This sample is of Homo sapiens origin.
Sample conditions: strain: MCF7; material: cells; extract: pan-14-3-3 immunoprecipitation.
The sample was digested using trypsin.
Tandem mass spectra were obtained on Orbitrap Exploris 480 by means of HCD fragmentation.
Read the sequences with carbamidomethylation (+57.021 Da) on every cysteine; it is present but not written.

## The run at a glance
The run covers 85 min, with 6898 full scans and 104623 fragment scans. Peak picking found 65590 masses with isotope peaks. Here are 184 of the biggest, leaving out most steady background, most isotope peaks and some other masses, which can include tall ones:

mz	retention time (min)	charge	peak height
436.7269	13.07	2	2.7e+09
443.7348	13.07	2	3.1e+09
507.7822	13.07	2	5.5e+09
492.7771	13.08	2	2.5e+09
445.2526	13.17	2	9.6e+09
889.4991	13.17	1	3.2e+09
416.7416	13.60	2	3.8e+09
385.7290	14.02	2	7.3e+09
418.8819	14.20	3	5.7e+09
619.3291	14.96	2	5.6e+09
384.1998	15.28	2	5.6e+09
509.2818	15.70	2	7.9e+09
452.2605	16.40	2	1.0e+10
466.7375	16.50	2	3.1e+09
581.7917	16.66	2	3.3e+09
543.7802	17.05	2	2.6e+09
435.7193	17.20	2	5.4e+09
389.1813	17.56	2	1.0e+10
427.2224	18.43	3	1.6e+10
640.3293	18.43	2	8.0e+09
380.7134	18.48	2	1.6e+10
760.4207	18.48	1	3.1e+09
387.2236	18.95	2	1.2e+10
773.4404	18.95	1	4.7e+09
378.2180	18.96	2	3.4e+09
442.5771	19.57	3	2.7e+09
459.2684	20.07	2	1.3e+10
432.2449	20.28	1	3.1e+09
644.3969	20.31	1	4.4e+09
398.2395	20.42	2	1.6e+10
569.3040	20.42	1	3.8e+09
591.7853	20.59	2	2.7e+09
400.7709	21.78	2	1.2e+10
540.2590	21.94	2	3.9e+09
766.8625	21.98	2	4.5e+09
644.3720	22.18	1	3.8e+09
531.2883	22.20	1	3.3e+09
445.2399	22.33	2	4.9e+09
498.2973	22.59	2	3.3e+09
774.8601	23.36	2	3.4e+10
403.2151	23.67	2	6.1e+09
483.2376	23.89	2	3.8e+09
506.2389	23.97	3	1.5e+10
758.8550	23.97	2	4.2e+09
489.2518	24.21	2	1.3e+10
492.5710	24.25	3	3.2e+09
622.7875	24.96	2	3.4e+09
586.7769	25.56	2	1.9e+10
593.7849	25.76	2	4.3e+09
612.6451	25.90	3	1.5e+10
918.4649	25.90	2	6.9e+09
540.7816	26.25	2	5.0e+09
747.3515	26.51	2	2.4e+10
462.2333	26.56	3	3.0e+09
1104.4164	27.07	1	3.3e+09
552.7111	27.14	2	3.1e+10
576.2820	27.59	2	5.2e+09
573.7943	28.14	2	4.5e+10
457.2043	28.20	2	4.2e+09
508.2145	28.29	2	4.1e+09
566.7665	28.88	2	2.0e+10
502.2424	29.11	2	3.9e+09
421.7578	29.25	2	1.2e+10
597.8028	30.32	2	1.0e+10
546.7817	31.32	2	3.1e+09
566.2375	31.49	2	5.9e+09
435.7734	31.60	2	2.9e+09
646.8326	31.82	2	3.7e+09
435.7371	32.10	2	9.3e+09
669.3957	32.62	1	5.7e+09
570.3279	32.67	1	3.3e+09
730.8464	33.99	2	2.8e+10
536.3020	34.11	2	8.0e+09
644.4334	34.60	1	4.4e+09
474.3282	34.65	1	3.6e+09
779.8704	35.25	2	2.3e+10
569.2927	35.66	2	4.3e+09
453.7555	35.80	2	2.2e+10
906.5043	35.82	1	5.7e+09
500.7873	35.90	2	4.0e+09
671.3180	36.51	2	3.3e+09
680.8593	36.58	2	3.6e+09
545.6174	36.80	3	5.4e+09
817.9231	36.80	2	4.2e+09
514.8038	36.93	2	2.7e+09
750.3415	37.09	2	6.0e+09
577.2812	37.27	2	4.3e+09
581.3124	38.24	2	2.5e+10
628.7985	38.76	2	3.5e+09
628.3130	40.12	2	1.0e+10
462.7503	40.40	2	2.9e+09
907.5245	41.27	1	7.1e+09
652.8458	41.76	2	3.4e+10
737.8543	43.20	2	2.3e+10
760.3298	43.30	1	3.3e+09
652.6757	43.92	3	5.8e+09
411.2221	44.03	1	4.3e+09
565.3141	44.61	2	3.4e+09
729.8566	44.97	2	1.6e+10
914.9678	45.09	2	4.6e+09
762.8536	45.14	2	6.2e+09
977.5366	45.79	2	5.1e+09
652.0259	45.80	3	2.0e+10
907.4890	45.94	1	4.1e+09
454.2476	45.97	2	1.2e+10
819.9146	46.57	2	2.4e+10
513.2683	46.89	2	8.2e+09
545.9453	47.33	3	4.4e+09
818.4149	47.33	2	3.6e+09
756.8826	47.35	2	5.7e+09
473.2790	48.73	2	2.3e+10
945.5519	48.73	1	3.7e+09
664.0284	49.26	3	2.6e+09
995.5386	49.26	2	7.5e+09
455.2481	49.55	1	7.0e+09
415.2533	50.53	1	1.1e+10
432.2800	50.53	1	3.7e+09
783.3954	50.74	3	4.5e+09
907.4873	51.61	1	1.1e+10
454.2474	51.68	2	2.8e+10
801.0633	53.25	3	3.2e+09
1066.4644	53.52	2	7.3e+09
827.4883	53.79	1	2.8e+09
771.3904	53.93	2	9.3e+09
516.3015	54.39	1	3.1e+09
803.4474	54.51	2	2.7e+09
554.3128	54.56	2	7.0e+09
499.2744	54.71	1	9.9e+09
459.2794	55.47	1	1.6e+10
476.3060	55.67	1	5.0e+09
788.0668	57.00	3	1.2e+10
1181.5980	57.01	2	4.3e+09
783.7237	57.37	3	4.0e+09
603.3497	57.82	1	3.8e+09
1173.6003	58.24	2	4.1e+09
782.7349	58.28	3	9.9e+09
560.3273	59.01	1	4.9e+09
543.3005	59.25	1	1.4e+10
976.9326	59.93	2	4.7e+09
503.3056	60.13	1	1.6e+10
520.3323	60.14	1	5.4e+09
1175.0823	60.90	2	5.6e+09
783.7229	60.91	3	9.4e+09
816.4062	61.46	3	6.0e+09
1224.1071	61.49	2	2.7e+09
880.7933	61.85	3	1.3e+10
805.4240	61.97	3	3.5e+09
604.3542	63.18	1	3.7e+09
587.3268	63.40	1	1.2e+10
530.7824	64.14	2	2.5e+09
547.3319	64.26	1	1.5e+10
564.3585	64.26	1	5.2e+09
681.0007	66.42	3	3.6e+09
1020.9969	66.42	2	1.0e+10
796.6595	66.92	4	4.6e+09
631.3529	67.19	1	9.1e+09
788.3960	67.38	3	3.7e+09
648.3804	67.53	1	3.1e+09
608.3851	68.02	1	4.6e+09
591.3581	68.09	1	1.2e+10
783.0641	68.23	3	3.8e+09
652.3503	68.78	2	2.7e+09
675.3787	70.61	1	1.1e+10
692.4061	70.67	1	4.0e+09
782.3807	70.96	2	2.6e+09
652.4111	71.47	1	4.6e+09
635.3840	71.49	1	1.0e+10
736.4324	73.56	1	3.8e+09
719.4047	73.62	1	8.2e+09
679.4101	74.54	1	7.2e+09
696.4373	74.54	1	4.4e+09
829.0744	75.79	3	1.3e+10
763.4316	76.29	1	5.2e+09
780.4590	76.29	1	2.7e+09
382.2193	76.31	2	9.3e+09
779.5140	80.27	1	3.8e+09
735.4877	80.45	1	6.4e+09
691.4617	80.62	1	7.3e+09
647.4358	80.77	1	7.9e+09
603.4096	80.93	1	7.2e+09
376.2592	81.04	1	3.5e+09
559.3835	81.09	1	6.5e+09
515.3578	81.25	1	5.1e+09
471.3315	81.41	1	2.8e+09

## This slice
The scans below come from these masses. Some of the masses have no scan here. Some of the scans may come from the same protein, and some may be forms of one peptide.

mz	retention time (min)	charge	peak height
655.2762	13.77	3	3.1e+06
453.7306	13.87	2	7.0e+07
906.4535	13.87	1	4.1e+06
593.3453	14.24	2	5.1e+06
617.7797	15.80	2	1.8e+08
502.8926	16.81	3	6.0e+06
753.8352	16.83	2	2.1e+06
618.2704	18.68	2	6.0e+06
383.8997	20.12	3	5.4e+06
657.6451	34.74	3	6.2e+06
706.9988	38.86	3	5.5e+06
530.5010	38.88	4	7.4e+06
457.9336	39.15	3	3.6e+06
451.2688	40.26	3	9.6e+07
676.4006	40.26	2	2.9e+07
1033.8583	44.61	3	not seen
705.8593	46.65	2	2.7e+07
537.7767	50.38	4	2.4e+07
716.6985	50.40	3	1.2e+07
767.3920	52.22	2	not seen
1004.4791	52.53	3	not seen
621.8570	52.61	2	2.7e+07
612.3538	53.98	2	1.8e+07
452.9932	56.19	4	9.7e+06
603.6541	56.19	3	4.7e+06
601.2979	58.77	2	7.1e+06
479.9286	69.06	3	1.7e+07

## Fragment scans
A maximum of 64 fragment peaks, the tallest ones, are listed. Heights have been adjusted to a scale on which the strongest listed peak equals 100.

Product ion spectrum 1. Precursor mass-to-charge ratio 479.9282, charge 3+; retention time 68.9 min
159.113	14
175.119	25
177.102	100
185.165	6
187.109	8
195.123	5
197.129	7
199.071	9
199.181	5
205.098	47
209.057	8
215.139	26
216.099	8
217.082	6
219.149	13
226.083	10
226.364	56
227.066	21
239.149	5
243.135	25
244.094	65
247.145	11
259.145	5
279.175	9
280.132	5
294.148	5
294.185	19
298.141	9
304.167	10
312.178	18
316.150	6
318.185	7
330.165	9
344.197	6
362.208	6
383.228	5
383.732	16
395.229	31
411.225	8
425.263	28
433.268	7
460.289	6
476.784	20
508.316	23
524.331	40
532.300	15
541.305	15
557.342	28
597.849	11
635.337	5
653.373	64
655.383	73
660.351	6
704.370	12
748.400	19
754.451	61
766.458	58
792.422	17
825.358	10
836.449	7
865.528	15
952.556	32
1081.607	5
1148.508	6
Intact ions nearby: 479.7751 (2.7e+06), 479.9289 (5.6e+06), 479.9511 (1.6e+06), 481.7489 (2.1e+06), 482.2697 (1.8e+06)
Marked peaks: y1 (175.119), y2 (312.178), y3 (425.263), y4 (524.331), y5 (653.373), y6 (766.458), y6^2+ (383.732), y7 (865.528), y7^2+ (433.268), y8 (952.556), y8^2+ (476.784), y9 (1081.607), y9^2+ (541.305), y10^2+ (597.849), b2 (244.094), y5-H2O^2+ (318.185), y9-H2O^2+ (532.300), b2-H2O (226.083), b2-NH3 (227.066), a2 (216.099), int. ESV-H2O (298.141), int. ESV (316.150), int. LES (330.165)
Possible identities: {"DQLESVLEVLHR": 0.99}
Further peaks fit a co-eluting peptide: GFVFITFK (2+, m/z 479.77): b2 (205.098), b3 (304.167), y3 (395.229), y4 (508.316), y5 (655.383), y6 (754.451)

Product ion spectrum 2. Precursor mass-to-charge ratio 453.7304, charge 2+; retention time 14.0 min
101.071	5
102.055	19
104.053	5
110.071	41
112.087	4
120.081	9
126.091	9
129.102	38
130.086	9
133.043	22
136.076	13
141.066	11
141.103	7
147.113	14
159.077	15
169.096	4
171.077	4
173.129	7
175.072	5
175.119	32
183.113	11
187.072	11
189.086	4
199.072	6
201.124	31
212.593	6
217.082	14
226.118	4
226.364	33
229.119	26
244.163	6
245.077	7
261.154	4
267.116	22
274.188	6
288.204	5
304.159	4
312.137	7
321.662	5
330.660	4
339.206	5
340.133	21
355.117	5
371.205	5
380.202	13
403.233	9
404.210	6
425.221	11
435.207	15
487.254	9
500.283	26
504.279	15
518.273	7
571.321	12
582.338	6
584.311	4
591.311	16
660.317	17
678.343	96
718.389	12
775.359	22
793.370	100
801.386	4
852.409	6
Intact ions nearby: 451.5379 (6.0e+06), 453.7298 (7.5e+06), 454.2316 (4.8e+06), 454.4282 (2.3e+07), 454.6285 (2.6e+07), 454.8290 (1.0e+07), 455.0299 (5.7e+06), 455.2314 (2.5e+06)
Marked peaks: y1 (175.119), y2 (304.159), y3 (403.233), y4 (504.279), y5 (591.311), y6 (678.343), y7 (793.370), b2 (229.119), y4-NH3 (487.254), y7-H2O (775.359), a2 (201.124), immonium E (102.055), immonium R-NH3 (112.087)
Possible identities: {"IDSSTVER": 0.99}

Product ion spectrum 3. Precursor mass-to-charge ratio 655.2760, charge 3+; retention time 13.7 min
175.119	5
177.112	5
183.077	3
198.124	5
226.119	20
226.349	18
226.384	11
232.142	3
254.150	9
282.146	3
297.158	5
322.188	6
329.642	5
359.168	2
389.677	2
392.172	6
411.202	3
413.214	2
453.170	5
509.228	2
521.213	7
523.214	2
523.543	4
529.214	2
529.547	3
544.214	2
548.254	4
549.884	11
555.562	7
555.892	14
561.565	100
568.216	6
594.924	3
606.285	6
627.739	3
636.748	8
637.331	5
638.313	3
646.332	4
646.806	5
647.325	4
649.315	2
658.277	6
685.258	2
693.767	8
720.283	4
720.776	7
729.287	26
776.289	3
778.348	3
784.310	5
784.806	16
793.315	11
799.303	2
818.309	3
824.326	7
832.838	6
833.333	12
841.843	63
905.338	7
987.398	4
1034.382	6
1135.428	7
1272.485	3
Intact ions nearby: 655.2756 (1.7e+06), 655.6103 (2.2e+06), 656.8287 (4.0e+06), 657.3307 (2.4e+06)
Marked peaks: y1 (175.119), y2 (232.142), y3 (392.172), y4 (521.213), y5 (658.277), y5^2+ (329.642), y6 (818.309), y7 (905.338), y7^2+ (453.170), y8 (1034.382), y9 (1135.428), y9^2+ (568.216), y10 (1272.485), y10^2+ (636.748), y11^2+ (693.767), y12^2+ (729.287), y13^2+ (793.315), y14^2+ (841.843), y14^3+ (561.565), b2 (183.077), b3 (282.146), y10-H2O^2+ (627.739), y11-NH3^2+ (685.258), y12-H2O^2+ (720.283), y12-NH3^2+ (720.776), y13-H2O^2+ (784.310), y13-NH3^2+ (784.806), y14-H2O^2+ (832.838), y14-NH3^2+ (833.333), a3 (254.150), int. PQ-CO (198.124), int. PQ (226.119), int. PQA (297.158), int. PQAN (411.202)
Possible identities: {"(pyro)-QAVPQANHTESCHECGR": 0.99}

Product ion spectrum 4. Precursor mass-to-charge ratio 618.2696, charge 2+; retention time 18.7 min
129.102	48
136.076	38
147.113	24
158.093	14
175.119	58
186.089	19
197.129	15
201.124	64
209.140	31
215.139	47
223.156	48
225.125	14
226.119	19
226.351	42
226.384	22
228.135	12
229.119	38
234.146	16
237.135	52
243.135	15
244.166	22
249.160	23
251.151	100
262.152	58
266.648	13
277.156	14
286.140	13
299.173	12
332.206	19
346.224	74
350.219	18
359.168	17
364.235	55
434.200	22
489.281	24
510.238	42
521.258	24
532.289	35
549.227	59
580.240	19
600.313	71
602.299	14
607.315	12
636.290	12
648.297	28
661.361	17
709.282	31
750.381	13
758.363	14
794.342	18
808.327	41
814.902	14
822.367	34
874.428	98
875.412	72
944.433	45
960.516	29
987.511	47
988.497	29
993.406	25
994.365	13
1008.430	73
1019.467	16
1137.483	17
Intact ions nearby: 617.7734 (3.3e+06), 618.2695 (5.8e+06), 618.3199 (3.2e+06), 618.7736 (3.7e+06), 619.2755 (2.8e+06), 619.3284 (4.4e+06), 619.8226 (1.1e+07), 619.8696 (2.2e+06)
Marked peaks: y1 (175.119), y2 (262.152), y4 (434.200), y5 (549.227), y6 (648.297), y7 (808.327), y9 (993.406), b2 (243.135), y1-NH3 (158.093), y3-H2O (359.168), b2-H2O (225.125), a2 (215.139)
Possible identities: {"ELGQCVN(deam)GDSR": 0.99}

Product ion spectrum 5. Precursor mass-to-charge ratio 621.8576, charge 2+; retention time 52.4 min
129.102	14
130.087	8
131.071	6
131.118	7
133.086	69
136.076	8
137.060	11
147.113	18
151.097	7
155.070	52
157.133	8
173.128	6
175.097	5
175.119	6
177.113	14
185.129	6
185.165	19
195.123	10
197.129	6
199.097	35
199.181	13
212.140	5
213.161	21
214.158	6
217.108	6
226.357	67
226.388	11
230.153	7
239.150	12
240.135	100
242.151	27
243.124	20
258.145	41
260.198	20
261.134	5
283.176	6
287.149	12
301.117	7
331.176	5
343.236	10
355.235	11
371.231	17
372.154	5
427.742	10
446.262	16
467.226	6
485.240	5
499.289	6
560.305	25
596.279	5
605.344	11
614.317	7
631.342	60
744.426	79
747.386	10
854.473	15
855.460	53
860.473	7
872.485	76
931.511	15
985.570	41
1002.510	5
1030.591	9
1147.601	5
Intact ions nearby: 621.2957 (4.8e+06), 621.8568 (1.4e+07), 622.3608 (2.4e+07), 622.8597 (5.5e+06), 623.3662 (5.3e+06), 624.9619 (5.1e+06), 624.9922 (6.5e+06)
Marked peaks: y1 (147.113), y2 (260.198), y4 (446.262), y5 (560.305), y6 (631.342), y7 (744.426), y8 (872.485), y9 (985.570), b3 (258.145), b4 (371.231), b5 (499.289), b9 (854.473), y1-H2O (129.102), y1-NH3 (130.087), y6-NH3 (614.317), y8-NH3 (855.460), y8-H2O^2+ (427.742), b3-H2O (240.135), a3 (230.153), a4 (343.236), int. LA-CO (157.133), int. LA (185.129), int. IQ-CO (214.158), int. IQ (242.151), int. NGE (301.117), int. IIQ (355.235), int. ANGE (372.154)
Possible identities: {"GSIIQLANGELK": 0.99}

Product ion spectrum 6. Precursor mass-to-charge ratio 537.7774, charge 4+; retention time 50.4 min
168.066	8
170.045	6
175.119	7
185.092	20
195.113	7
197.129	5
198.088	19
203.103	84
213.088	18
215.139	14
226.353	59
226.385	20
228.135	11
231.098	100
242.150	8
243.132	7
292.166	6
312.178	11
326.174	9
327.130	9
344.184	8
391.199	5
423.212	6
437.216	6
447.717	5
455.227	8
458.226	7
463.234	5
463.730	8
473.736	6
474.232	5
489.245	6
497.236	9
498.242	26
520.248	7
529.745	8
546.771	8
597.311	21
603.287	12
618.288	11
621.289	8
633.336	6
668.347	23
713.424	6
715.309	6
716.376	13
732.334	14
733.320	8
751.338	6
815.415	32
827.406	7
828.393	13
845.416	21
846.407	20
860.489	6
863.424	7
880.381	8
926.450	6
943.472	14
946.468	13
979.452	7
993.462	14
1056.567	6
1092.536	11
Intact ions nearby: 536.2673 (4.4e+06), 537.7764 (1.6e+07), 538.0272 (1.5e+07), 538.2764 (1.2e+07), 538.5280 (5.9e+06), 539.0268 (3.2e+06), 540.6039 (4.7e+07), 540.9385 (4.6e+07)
Marked peaks: y1 (175.119), y2 (312.178), y4 (498.242), y5 (597.311), y6 (668.347), y7 (815.415), y8 (943.472), y9 (1056.567), b2 (243.132), b10 (993.462), b10^2+ (497.236), b11 (1092.536), b11^2+ (546.771), y3-H2O (423.212), y8-NH3 (926.450), y8-H2O^2+ (463.234), y8-NH3^2+ (463.730), a2 (215.139), int. GVA (228.135)
Possible identities: {"IEDSHSPGVAVIQFAVGEHR": 0.99}

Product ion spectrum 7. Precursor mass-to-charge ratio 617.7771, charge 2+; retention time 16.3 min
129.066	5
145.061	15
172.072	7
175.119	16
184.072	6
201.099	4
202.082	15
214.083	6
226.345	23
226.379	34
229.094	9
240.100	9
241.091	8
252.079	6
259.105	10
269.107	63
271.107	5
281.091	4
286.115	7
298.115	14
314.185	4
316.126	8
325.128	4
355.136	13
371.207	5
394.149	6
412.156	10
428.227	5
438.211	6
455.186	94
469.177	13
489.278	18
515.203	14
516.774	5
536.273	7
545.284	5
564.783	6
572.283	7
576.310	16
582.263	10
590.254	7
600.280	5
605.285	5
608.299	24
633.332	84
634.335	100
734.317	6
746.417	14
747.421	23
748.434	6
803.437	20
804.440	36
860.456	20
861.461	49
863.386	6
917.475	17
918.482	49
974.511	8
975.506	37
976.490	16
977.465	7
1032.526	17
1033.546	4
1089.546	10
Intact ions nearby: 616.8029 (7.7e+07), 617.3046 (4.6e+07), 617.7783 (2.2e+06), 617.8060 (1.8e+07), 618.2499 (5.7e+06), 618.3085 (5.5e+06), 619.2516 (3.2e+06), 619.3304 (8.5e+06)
Marked peaks: y1 (175.119)
Possible identities: {"ELGQCVNGDSR": 0.60}

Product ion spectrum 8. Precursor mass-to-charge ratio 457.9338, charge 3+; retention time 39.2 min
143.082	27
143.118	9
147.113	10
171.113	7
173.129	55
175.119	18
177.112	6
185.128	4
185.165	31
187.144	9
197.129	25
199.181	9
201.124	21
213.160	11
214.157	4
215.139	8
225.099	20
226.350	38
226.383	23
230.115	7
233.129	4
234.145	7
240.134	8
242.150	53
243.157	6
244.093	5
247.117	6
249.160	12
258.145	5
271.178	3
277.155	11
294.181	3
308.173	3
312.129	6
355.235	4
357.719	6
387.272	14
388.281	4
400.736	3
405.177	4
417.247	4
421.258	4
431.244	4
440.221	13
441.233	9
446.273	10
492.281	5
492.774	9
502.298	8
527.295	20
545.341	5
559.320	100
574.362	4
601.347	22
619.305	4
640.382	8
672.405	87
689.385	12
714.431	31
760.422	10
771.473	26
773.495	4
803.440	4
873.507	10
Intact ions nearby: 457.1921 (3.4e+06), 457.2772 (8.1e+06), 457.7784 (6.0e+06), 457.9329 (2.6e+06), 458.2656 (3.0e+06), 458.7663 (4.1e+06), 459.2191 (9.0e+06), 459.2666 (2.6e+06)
Against scan 5, the neutral mass is about 129.08 Da heavier. Shared peaks include scan 5's b3 and y1. Moved by the same mass: scan 5's y5 to 689.385 (y6 here), y6 to 760.422 (y7 here), y7 to 873.507 (y8 here).
Marked peaks: y1 (147.113), y5 (574.362), y6 (689.385), y7 (760.422), y8 (873.507), b3 (258.145), y9-H2O^2+ (492.281), y9-NH3^2+ (492.774), b3-H2O (240.134)
Possible identities: {"GSIIQLAN(deam)GELKK": 0.70}

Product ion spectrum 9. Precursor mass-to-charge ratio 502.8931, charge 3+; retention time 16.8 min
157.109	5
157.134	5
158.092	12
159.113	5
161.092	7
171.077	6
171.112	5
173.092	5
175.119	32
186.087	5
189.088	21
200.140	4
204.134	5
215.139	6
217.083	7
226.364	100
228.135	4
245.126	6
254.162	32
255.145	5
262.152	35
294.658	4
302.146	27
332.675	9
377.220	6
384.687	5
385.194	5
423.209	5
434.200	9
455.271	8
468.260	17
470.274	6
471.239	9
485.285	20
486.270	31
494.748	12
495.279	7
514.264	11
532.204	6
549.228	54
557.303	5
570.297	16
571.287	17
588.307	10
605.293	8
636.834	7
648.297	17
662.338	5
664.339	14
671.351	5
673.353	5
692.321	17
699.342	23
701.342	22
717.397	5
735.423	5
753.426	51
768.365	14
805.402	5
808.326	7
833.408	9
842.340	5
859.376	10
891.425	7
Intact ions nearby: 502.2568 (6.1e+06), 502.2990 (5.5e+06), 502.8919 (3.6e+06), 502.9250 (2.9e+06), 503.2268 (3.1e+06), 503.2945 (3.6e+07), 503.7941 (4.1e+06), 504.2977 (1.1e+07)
Compared with scan 4, the neutral mass is about 271.13 Da heavier. Recurring here: that scan's y1, y2, y4, y5, y6 and y7. Moved by the same mass: that scan's b2 to 514.264 (b4 here).
Marked peaks: y1 (175.119), y2 (262.152), y4 (434.200), y5 (549.228), y6 (648.297), y7 (808.326), b4 (514.264), b5 (571.287), b6 (699.342), b7 (859.376), y1-H2O (157.109), y1-NH3 (158.092), y2-NH3 (245.126), y5-NH3 (532.204), a4 (486.270), a6 (671.351)
Possible identities: {"DRELGQCVN(deam)GDSR": 0.98}

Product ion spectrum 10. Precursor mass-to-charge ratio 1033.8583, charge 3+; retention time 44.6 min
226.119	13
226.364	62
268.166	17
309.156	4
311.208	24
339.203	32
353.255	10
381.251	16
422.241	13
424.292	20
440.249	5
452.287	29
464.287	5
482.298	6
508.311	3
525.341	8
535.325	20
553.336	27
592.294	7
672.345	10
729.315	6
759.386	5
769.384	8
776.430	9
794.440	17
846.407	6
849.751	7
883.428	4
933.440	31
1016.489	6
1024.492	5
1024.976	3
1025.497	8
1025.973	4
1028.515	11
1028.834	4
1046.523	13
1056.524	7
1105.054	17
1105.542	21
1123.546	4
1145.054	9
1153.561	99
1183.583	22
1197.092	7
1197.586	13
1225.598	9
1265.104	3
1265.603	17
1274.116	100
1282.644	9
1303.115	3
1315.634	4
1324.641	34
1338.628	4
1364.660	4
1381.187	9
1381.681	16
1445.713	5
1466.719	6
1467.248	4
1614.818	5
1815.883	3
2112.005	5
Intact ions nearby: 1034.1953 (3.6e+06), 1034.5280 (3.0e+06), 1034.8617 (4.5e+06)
Marked peaks: y6 (672.345), y8 (846.407), y9 (933.440), y10 (1046.523), y11 (1183.583), y11^2+ (592.294), y12 (1282.644), y13 (1445.713), y16 (1815.883), y19 (2112.005), y19^2+ (1056.524), y20^2+ (1105.054), y21^2+ (1153.561), y22^2+ (1197.092), y23^2+ (1225.598), y24^2+ (1274.116), y25^2+ (1324.641), y26^2+ (1381.187), b3 (226.119), b4 (339.203), b5 (452.287), b6 (553.336), b9 (794.440), y10-H2O (1028.515), y21-NH3^2+ (1145.054), y24-H2O^2+ (1265.104), y25-H2O^2+ (1315.634), b6-H2O (535.325), b9-H2O (776.430), a4 (311.208), a5 (424.292), a6 (525.341), int. PGL (268.166), int. PGLI (381.251), int. PGLIT (482.298), y22^2+ iso1 (1197.586), y26^2+ iso1 (1381.681)
Possible identities: {"APGLITPGSPPPAQQNQYVHISSSPQNTGR": 0.99}

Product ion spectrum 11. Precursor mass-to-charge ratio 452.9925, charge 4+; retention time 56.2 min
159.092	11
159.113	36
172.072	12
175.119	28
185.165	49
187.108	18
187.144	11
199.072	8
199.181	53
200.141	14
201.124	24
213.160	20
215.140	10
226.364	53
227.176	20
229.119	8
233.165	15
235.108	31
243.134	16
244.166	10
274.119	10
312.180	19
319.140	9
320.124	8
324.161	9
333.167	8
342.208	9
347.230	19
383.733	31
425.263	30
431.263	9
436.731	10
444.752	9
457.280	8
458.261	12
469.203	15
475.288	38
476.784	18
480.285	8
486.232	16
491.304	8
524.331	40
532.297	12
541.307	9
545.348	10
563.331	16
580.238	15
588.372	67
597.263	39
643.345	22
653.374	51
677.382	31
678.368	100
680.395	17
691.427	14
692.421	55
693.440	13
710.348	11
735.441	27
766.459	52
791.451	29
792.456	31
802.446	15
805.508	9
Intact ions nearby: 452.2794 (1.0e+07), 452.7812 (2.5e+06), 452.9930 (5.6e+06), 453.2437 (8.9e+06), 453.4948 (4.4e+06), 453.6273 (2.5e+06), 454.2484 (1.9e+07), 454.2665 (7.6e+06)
Compared with scan 1, the neutral mass is about 371.18 Da heavier. Shared peaks include scan 1's y2, y3, y4, y5, y6, y6^2+, y8^2+ and y9^2+.
Marked peaks: y1 (175.119), y2 (312.180), y3 (425.263), y4 (524.331), y5 (653.374), y6 (766.459), y6^2+ (383.733), y8^2+ (476.784), y9^2+ (541.307), y9-H2O^2+ (532.297), b4-H2O (469.203), b4-H2O^2+ (235.108), b5-H2O (597.263), b6-H2O (710.348), int. NKDQ (486.232)
Possible identities: {"ENKDQLESVLEVLHR": 0.99}

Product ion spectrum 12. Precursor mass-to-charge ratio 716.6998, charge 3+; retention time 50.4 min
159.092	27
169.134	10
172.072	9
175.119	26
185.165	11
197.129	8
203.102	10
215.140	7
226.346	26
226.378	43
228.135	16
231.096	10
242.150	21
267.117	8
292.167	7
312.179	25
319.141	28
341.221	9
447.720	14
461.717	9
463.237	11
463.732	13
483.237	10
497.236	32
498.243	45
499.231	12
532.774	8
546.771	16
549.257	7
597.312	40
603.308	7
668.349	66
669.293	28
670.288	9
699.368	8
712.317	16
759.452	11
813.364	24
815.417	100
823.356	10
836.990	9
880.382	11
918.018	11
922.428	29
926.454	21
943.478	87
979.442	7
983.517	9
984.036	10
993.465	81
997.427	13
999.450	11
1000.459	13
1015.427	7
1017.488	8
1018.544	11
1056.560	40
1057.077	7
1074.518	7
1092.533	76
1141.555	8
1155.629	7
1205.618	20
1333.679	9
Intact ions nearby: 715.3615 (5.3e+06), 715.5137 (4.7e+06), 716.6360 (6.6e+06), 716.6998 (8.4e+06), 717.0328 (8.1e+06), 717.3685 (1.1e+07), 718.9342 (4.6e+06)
Same neutral mass as scan 6, in a different charge state and at about the same time. Recurring here: that scan's y1, y2, y4, y5, y6, y7, y8 and y9.
Marked peaks: y1 (175.119), y2 (312.179), y4 (498.243), y5 (597.312), y6 (668.349), y7 (815.417), y8 (943.478), y9 (1056.560), y10 (1155.629), b8 (823.356), b9 (922.428), b9^2+ (461.717), b10 (993.465), b10^2+ (497.236), b11 (1092.533), b11^2+ (546.771), b12 (1205.618), b12^2+ (603.308), b13 (1333.679), y8-NH3 (926.454), y8-H2O^2+ (463.237), y8-NH3^2+ (463.732), b11-H2O (1074.518), a2 (215.140), int. GVA (228.135), int. IQ (242.150), int. VIQ (341.221)
Possible identities: {"IEDSHSPGVAVIQFAVGEHR": 0.99}

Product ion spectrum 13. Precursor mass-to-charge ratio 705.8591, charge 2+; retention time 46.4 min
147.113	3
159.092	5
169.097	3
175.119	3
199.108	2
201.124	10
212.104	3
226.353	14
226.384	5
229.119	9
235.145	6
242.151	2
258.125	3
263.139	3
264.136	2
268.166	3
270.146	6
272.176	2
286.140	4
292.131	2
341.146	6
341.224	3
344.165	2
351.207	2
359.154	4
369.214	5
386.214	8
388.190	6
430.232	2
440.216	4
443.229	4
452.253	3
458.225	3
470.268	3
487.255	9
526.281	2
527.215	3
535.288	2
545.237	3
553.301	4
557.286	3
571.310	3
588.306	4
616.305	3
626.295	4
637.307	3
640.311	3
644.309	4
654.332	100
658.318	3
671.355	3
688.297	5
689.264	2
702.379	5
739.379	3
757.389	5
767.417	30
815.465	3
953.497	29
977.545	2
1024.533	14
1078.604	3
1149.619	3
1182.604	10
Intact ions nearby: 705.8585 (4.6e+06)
Marked peaks: y1 (175.119), y4 (386.214), y7 (654.332), y8 (767.417), y9 (953.497), y10 (1024.533), y12 (1182.604), b2 (229.119), b3 (286.140), b5 (458.225), b6 (644.309), b7 (757.389), y7-NH3 (637.307), b5-H2O (440.216), b6-H2O (626.295), b7-H2O (739.379), a2 (201.124), a5 (430.232), a6 (616.305), int. NP (212.104), int. AW (258.125), int. LPG (268.166), int. EGTA (359.154), immonium W (159.092)
Possible identities: {"VEGTAWLPGNPGGR": 0.99}

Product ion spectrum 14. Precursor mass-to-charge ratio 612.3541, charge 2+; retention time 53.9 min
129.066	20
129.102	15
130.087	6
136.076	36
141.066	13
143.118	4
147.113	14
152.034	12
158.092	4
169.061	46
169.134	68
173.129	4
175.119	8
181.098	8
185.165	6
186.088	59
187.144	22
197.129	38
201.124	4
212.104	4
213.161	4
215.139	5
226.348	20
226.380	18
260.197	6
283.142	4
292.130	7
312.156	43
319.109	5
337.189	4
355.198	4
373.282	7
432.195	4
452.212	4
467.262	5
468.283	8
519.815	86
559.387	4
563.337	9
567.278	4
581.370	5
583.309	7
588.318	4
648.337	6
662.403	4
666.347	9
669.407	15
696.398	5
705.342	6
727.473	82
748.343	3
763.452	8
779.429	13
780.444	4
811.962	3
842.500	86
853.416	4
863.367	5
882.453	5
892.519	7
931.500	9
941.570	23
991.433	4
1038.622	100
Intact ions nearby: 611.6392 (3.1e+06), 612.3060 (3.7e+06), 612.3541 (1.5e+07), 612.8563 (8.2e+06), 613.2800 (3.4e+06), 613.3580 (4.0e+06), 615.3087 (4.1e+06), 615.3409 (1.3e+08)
Marked peaks: y1 (147.113), y2 (260.197), y3 (373.282), y5 (559.387), y7 (727.473), y8 (842.500), y9 (941.570), y10 (1038.622), y10^2+ (519.815), b2 (186.088), b3 (283.142), y1-H2O (129.102), y1-NH3 (130.087), b2-NH3 (169.061), a2 (158.092), int. PV-CO (169.134), int. VL-CO (185.165), int. PV (197.129), int. VL (213.161), int. PVD (312.156), int. PASV (355.198), int. PASVL (468.283), int. PVDPAS (567.278), int. PASVLL (581.370)
Possible identities: {"GQPVDPASVLLK": 0.99}

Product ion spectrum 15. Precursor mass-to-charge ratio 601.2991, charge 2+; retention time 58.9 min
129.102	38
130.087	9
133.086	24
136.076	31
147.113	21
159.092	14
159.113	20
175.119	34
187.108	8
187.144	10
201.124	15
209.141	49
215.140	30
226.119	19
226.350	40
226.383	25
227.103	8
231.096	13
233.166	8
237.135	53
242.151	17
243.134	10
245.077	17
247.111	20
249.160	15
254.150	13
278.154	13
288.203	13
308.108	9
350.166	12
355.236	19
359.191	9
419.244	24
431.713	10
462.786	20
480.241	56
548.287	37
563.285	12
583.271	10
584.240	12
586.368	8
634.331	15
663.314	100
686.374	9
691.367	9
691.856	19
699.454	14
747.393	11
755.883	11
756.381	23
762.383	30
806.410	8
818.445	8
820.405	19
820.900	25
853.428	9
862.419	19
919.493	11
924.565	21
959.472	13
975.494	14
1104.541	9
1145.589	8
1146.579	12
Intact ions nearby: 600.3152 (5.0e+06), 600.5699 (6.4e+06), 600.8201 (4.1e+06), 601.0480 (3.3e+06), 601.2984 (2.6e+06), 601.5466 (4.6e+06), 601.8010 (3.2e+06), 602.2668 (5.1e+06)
Marked peaks: none made
Possible identities: no confident match

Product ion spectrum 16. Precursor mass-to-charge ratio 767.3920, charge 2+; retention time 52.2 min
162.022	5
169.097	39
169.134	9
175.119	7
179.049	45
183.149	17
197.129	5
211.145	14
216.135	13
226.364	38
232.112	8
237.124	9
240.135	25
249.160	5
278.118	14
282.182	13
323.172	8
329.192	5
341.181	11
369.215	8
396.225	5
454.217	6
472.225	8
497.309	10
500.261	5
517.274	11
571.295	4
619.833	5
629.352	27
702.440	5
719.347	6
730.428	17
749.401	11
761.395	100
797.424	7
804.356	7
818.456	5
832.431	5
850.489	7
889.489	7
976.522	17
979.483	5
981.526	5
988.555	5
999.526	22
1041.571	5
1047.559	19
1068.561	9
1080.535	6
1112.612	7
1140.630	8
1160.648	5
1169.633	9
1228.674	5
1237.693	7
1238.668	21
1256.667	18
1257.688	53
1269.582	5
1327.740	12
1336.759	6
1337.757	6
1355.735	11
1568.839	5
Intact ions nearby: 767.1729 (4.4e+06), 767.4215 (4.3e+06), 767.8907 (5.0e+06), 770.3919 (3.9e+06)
Marked peaks: y1 (179.049), y2 (278.118), y8 (804.356), b6 (730.428), b9 (999.526), b10 (1112.612), b11 (1169.633), b12 (1256.667), b13 (1355.735), b12-H2O^2+ (619.833), a2 (249.160), a12 (1228.674), a13 (1327.740)
Possible identities: {"YLSRPLPGDLGSVC": 0.90}

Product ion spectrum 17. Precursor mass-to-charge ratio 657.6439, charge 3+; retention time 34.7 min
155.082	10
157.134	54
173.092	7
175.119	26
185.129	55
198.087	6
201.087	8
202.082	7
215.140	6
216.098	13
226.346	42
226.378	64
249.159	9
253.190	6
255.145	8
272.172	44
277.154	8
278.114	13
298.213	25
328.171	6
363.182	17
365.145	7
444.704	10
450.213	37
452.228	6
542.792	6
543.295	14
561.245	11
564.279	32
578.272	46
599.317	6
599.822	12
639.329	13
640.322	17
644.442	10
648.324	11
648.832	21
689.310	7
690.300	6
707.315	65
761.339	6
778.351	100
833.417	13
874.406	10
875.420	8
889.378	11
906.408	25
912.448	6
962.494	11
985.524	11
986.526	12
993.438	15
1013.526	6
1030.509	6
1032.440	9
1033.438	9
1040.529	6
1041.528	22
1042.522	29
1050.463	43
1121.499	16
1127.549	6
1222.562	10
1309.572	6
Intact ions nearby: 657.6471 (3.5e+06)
Marked peaks: y1 (175.119), y3 (363.182), y4 (450.213), y5 (578.272), y6 (707.315), y7 (778.351), y8 (906.408), y9 (993.438), y10 (1050.463), y11 (1121.499), y12 (1222.562), y13 (1309.572), b2 (185.129), b3 (298.213), y6-H2O (689.310), y8-NH3 (889.378), y8-H2O^2+ (444.704), y10-NH3 (1033.438), a2 (157.134), int. TA-H2O (155.082), int. TA (173.092), int. SQ-H2O (198.087), int. AE (201.087), int. NS (202.082), int. SQ (216.098), int. IY-CO (249.159), int. IY (277.154), int. YN (278.114), int. YNS (365.145)
Possible identities: {"ALIYNSSTAGSQAEQSGMR": 0.99}

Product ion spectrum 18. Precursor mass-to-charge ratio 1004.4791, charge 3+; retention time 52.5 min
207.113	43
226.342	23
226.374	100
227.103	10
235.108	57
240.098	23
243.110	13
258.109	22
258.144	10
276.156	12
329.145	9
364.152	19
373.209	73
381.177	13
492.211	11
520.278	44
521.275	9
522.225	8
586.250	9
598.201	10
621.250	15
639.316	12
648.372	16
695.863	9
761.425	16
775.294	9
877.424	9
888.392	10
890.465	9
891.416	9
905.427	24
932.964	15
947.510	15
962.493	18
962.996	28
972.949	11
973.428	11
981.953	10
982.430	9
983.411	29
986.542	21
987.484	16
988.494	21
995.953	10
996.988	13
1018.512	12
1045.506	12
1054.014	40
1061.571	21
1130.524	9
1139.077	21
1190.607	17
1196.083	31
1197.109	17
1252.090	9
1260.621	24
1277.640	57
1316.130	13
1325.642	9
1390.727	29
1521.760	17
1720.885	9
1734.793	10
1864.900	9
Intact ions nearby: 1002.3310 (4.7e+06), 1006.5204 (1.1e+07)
Marked peaks: y2 (276.156), y3 (373.209), y4 (520.278), y5 (648.372), y8 (947.510), y9 (1061.571), y10 (1190.607), y11 (1277.640), y11^2+ (639.316), y12 (1390.727), y12^2+ (695.863), y13 (1521.760), y15 (1720.885), y17 (1864.900), y17^2+ (932.964), y18^2+ (996.988), y19^2+ (1054.014), y21^2+ (1139.077), y22^2+ (1196.083), y23^2+ (1260.621), b2 (235.108), b3 (364.152), b4 (492.211), b5 (621.250), b16 (1734.793), y2-H2O (258.144), y18-NH3^2+ (988.494), y19-NH3^2+ (1045.506), y23-NH3^2+ (1252.090), y24-NH3^2+ (1316.130), b7-NH3 (775.294), a2 (207.113), int. PE (227.103), int. EQ-H2O (240.098), int. NQ (243.110), int. EQ (258.109), int. AEQ (329.145)
Possible identities: {"YAEQENGINQGSAQMLSENGELKFPEK": 0.99}

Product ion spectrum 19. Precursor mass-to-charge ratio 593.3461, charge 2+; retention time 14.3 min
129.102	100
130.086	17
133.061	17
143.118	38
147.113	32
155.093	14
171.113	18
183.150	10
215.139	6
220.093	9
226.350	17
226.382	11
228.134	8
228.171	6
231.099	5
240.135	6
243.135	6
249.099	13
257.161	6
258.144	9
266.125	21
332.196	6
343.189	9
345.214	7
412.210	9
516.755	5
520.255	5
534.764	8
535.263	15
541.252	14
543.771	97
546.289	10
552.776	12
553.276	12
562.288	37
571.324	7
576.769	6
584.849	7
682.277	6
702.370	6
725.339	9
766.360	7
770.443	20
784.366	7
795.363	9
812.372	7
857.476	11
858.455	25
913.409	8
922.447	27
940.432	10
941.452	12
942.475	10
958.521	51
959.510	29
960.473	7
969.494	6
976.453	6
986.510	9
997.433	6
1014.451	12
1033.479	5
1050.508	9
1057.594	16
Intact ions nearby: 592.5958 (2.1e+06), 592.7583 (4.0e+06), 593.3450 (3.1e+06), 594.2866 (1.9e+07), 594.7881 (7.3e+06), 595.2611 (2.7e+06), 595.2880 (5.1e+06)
Marked peaks: y1 (147.113), y3 (345.214), y7 (770.443), y8 (857.476), y9 (958.521), y10 (1057.594), b2 (228.171), y1-H2O (129.102), y1-NH3 (130.086)
Possible identities: {"KVTSPLQSPTK": 0.99}

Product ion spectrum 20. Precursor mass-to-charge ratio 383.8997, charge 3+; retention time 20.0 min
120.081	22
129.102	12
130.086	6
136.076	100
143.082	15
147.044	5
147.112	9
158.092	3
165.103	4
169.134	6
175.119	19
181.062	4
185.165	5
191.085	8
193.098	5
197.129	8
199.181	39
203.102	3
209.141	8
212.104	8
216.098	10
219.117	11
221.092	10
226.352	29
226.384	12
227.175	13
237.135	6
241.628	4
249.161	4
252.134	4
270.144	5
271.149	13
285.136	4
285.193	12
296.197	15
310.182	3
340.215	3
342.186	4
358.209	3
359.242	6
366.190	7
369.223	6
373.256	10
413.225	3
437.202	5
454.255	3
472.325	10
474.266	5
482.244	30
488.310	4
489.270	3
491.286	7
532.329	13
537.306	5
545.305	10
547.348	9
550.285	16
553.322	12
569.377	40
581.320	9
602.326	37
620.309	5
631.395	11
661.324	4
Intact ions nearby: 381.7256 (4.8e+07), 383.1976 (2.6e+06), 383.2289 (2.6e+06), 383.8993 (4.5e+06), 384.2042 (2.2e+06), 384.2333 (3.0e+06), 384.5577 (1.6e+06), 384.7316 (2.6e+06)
Marked peaks: y1 (175.119), y3 (373.256), y4 (472.325), y5 (569.377), y5^2+ (285.193), b2 (271.149), b4 (482.244), b4^2+ (241.628), b5 (581.320), y1-NH3 (158.092), a4 (454.255), a5 (553.322), int. VPV (296.197)
Possible identities: {"RNPNVPVVVR": 0.99}
Further peaks fit a co-eluting peptide: YGADALR (2+, m/z 383.20): b2 (221.092), y3 (359.242), y4 (474.266), y5 (545.305), y6 (602.326)

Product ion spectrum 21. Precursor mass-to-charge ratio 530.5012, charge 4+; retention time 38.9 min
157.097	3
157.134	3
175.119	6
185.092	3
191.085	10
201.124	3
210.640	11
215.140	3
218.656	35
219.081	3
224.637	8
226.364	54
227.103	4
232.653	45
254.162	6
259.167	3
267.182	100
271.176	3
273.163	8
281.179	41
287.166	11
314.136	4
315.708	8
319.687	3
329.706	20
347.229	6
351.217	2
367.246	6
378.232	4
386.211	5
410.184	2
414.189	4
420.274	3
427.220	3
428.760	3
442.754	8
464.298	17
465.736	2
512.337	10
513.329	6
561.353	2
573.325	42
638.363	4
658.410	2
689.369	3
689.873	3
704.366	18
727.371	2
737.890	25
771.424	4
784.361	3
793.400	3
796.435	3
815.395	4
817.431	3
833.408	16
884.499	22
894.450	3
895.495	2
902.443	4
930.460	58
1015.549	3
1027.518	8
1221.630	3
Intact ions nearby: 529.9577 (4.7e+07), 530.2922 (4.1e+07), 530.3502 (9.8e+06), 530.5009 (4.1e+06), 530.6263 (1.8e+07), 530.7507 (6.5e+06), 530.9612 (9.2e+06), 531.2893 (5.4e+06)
Marked peaks: y6 (638.363), y6^2+ (319.687), y8 (796.435), y9 (895.495), y15^2+ (793.400), y17^2+ (902.443), b2 (219.081), a2 (191.085)
Possible identities: {"SMPSMGYMTHTVSAPSLHGK": 0.90}
Further peaks fit a co-eluting peptide: LPRPPPPEMPESLK (3+, m/z 529.96): y3 (347.229), b3 (367.246), b4 (464.298), b5 (561.353), y5 (573.325), b6 (658.410), y6 (704.366), y7 (833.408), b8 (884.499), y8 (930.460), b9 (1015.549), y9 (1027.518), y11 (1221.630)

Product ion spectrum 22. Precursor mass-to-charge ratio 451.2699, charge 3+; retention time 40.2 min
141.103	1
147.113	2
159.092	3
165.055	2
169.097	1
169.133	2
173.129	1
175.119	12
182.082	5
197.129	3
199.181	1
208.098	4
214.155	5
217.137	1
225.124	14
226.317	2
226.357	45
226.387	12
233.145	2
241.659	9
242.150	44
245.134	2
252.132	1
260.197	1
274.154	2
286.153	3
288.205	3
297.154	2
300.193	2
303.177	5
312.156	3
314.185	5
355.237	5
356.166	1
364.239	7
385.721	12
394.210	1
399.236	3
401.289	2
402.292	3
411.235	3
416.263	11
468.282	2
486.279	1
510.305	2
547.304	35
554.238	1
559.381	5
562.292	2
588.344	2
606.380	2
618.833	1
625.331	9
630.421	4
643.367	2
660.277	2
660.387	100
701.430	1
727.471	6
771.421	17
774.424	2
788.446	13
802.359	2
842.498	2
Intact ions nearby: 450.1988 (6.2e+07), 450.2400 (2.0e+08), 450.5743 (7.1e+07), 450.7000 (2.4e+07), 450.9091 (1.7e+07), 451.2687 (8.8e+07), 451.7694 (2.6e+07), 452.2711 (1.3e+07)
Compared with scan 14, the neutral mass is about 128.09 Da heavier. The peaks in common include scan 14's y1, y2, y5, y7 and y8. Moved by the same mass: scan 14's b2 to 314.185 (b3 here), b3 to 411.235 (b4 here).
Marked peaks: y1 (147.113), y2 (260.197), y5 (559.381), y6 (630.421), y7 (727.471), y7^2+ (364.239), y8 (842.498), b3 (314.185), b4 (411.235), b5 (510.305), b6 (625.331), y7-H2O^2+ (355.237), b2-NH3 (169.097), b3-NH3 (297.154), b4-NH3 (394.210)
Possible identities: {"KGQPVDPASVLLK": 0.90}

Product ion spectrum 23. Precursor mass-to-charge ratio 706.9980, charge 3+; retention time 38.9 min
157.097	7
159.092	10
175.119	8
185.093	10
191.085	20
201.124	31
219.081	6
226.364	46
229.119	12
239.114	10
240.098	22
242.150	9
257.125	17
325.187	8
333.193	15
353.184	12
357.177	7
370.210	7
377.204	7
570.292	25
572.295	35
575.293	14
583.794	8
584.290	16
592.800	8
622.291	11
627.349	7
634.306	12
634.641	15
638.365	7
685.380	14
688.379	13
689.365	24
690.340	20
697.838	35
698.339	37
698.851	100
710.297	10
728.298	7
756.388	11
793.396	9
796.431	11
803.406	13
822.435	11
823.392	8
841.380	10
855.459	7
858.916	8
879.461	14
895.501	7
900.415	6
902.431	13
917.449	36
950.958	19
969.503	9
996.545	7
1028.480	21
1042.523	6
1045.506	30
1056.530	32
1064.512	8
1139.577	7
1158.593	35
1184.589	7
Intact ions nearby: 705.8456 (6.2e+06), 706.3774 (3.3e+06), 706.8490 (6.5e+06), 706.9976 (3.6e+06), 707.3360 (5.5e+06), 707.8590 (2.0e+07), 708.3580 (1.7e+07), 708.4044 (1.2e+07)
The same neutral mass as scan 21, at another charge and at about the same time. Shared peaks include scan 21's b2, y6, y8, y9, y15^2+ and y17^2+.
Marked peaks: y6 (638.365), y8 (796.431), y9 (895.501), y10 (996.545), y15^2+ (793.396), y16^2+ (858.916), y17^2+ (902.431), y18^2+ (950.958), y18^3+ (634.306), b2 (219.081), a2 (191.085), y18^3+ iso1 (634.641)
Possible identities: {"SMPSMGYMTHTVSAPSLHGK": 0.90}
Further peaks fit a co-eluting peptide: QQIQNDLNQWK (2+, m/z 707.86): b2 (257.125), y2 (333.193), b3 (370.210), y4 (575.293), y5 (688.379), y6 (803.406), y7 (917.449), y8 (1045.506), y9 (1158.593)

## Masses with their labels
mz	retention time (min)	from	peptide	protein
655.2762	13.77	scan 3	(pyro)-QAVPQANHTESCHECGR	PLEKHA7
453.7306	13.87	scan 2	IDSSTVER	ATXN1
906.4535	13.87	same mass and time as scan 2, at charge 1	IDSSTVER	ATXN1
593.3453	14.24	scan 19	KVTSPLQSPTK	PLEKHA7
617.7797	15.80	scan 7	ELGQCVNGDSR (uncertain)	PLEKHA7, if the peptide is right
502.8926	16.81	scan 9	DRELGQCVN(deam)GDSR	PLEKHA7
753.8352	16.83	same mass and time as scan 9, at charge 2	DRELGQCVN(deam)GDSR	PLEKHA7
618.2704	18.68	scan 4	ELGQCVN(deam)GDSR	PLEKHA7
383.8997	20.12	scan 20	RNPNVPVVVR	PLEKHA7
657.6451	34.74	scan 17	ALIYNSSTAGSQAEQSGMR	PLEKHA7
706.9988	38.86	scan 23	SMPSMGYMTHTVSAPSLHGK	PLEKHA7
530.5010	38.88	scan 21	SMPSMGYMTHTVSAPSLHGK	PLEKHA7
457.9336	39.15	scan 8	GSIIQLAN(deam)GELKK (uncertain)	ATXN1, if the peptide is right
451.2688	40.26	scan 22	KGQPVDPASVLLK	ATXN1
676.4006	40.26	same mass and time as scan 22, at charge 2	KGQPVDPASVLLK	ATXN1
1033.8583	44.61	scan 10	APGLITPGSPPPAQQNQYVHISSSPQNTGR	ATXN1
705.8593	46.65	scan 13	VEGTAWLPGNPGGR	ATXN1
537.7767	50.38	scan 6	IEDSHSPGVAVIQFAVGEHR	ATXN1
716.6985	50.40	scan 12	IEDSHSPGVAVIQFAVGEHR	ATXN1
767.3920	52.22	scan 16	YLSRPLPGDLGSVC	PLEKHA7
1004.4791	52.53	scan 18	YAEQENGINQGSAQMLSENGELKFPEK	ATXN1
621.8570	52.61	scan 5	GSIIQLANGELK	ATXN1
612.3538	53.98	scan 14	GQPVDPASVLLK	ATXN1
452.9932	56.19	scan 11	ENKDQLESVLEVLHR	PLEKHA7
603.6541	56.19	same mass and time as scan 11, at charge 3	ENKDQLESVLEVLHR	PLEKHA7
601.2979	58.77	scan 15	unknown	-
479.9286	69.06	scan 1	DQLESVLEVLHR	PLEKHA7

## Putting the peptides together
- Scans 1, 3, 4, 9, 11, 16, 17, 19, 20, 21 and 23: 10 peptides of Pleckstrin homology domain-containing family A member 7 (PLEKHA7, Q6IQ23). These scans cover residues 159-168, 240-258, 299-315, 631-650, 717-731, 900-910, 966-978 and 1108-1121 of its 1121 residues. Scan 7 may belong here too.
- Scans 2, 5, 6, 10, 12, 13, 14, 18 and 22: 8 peptides of Ataxin-1 (ATXN1, P54253). These scans cover residues 40-53, 230-259, 577-588, 610-637, 697-709 and 723-749 of its 815 residues. Scan 8 may belong here too.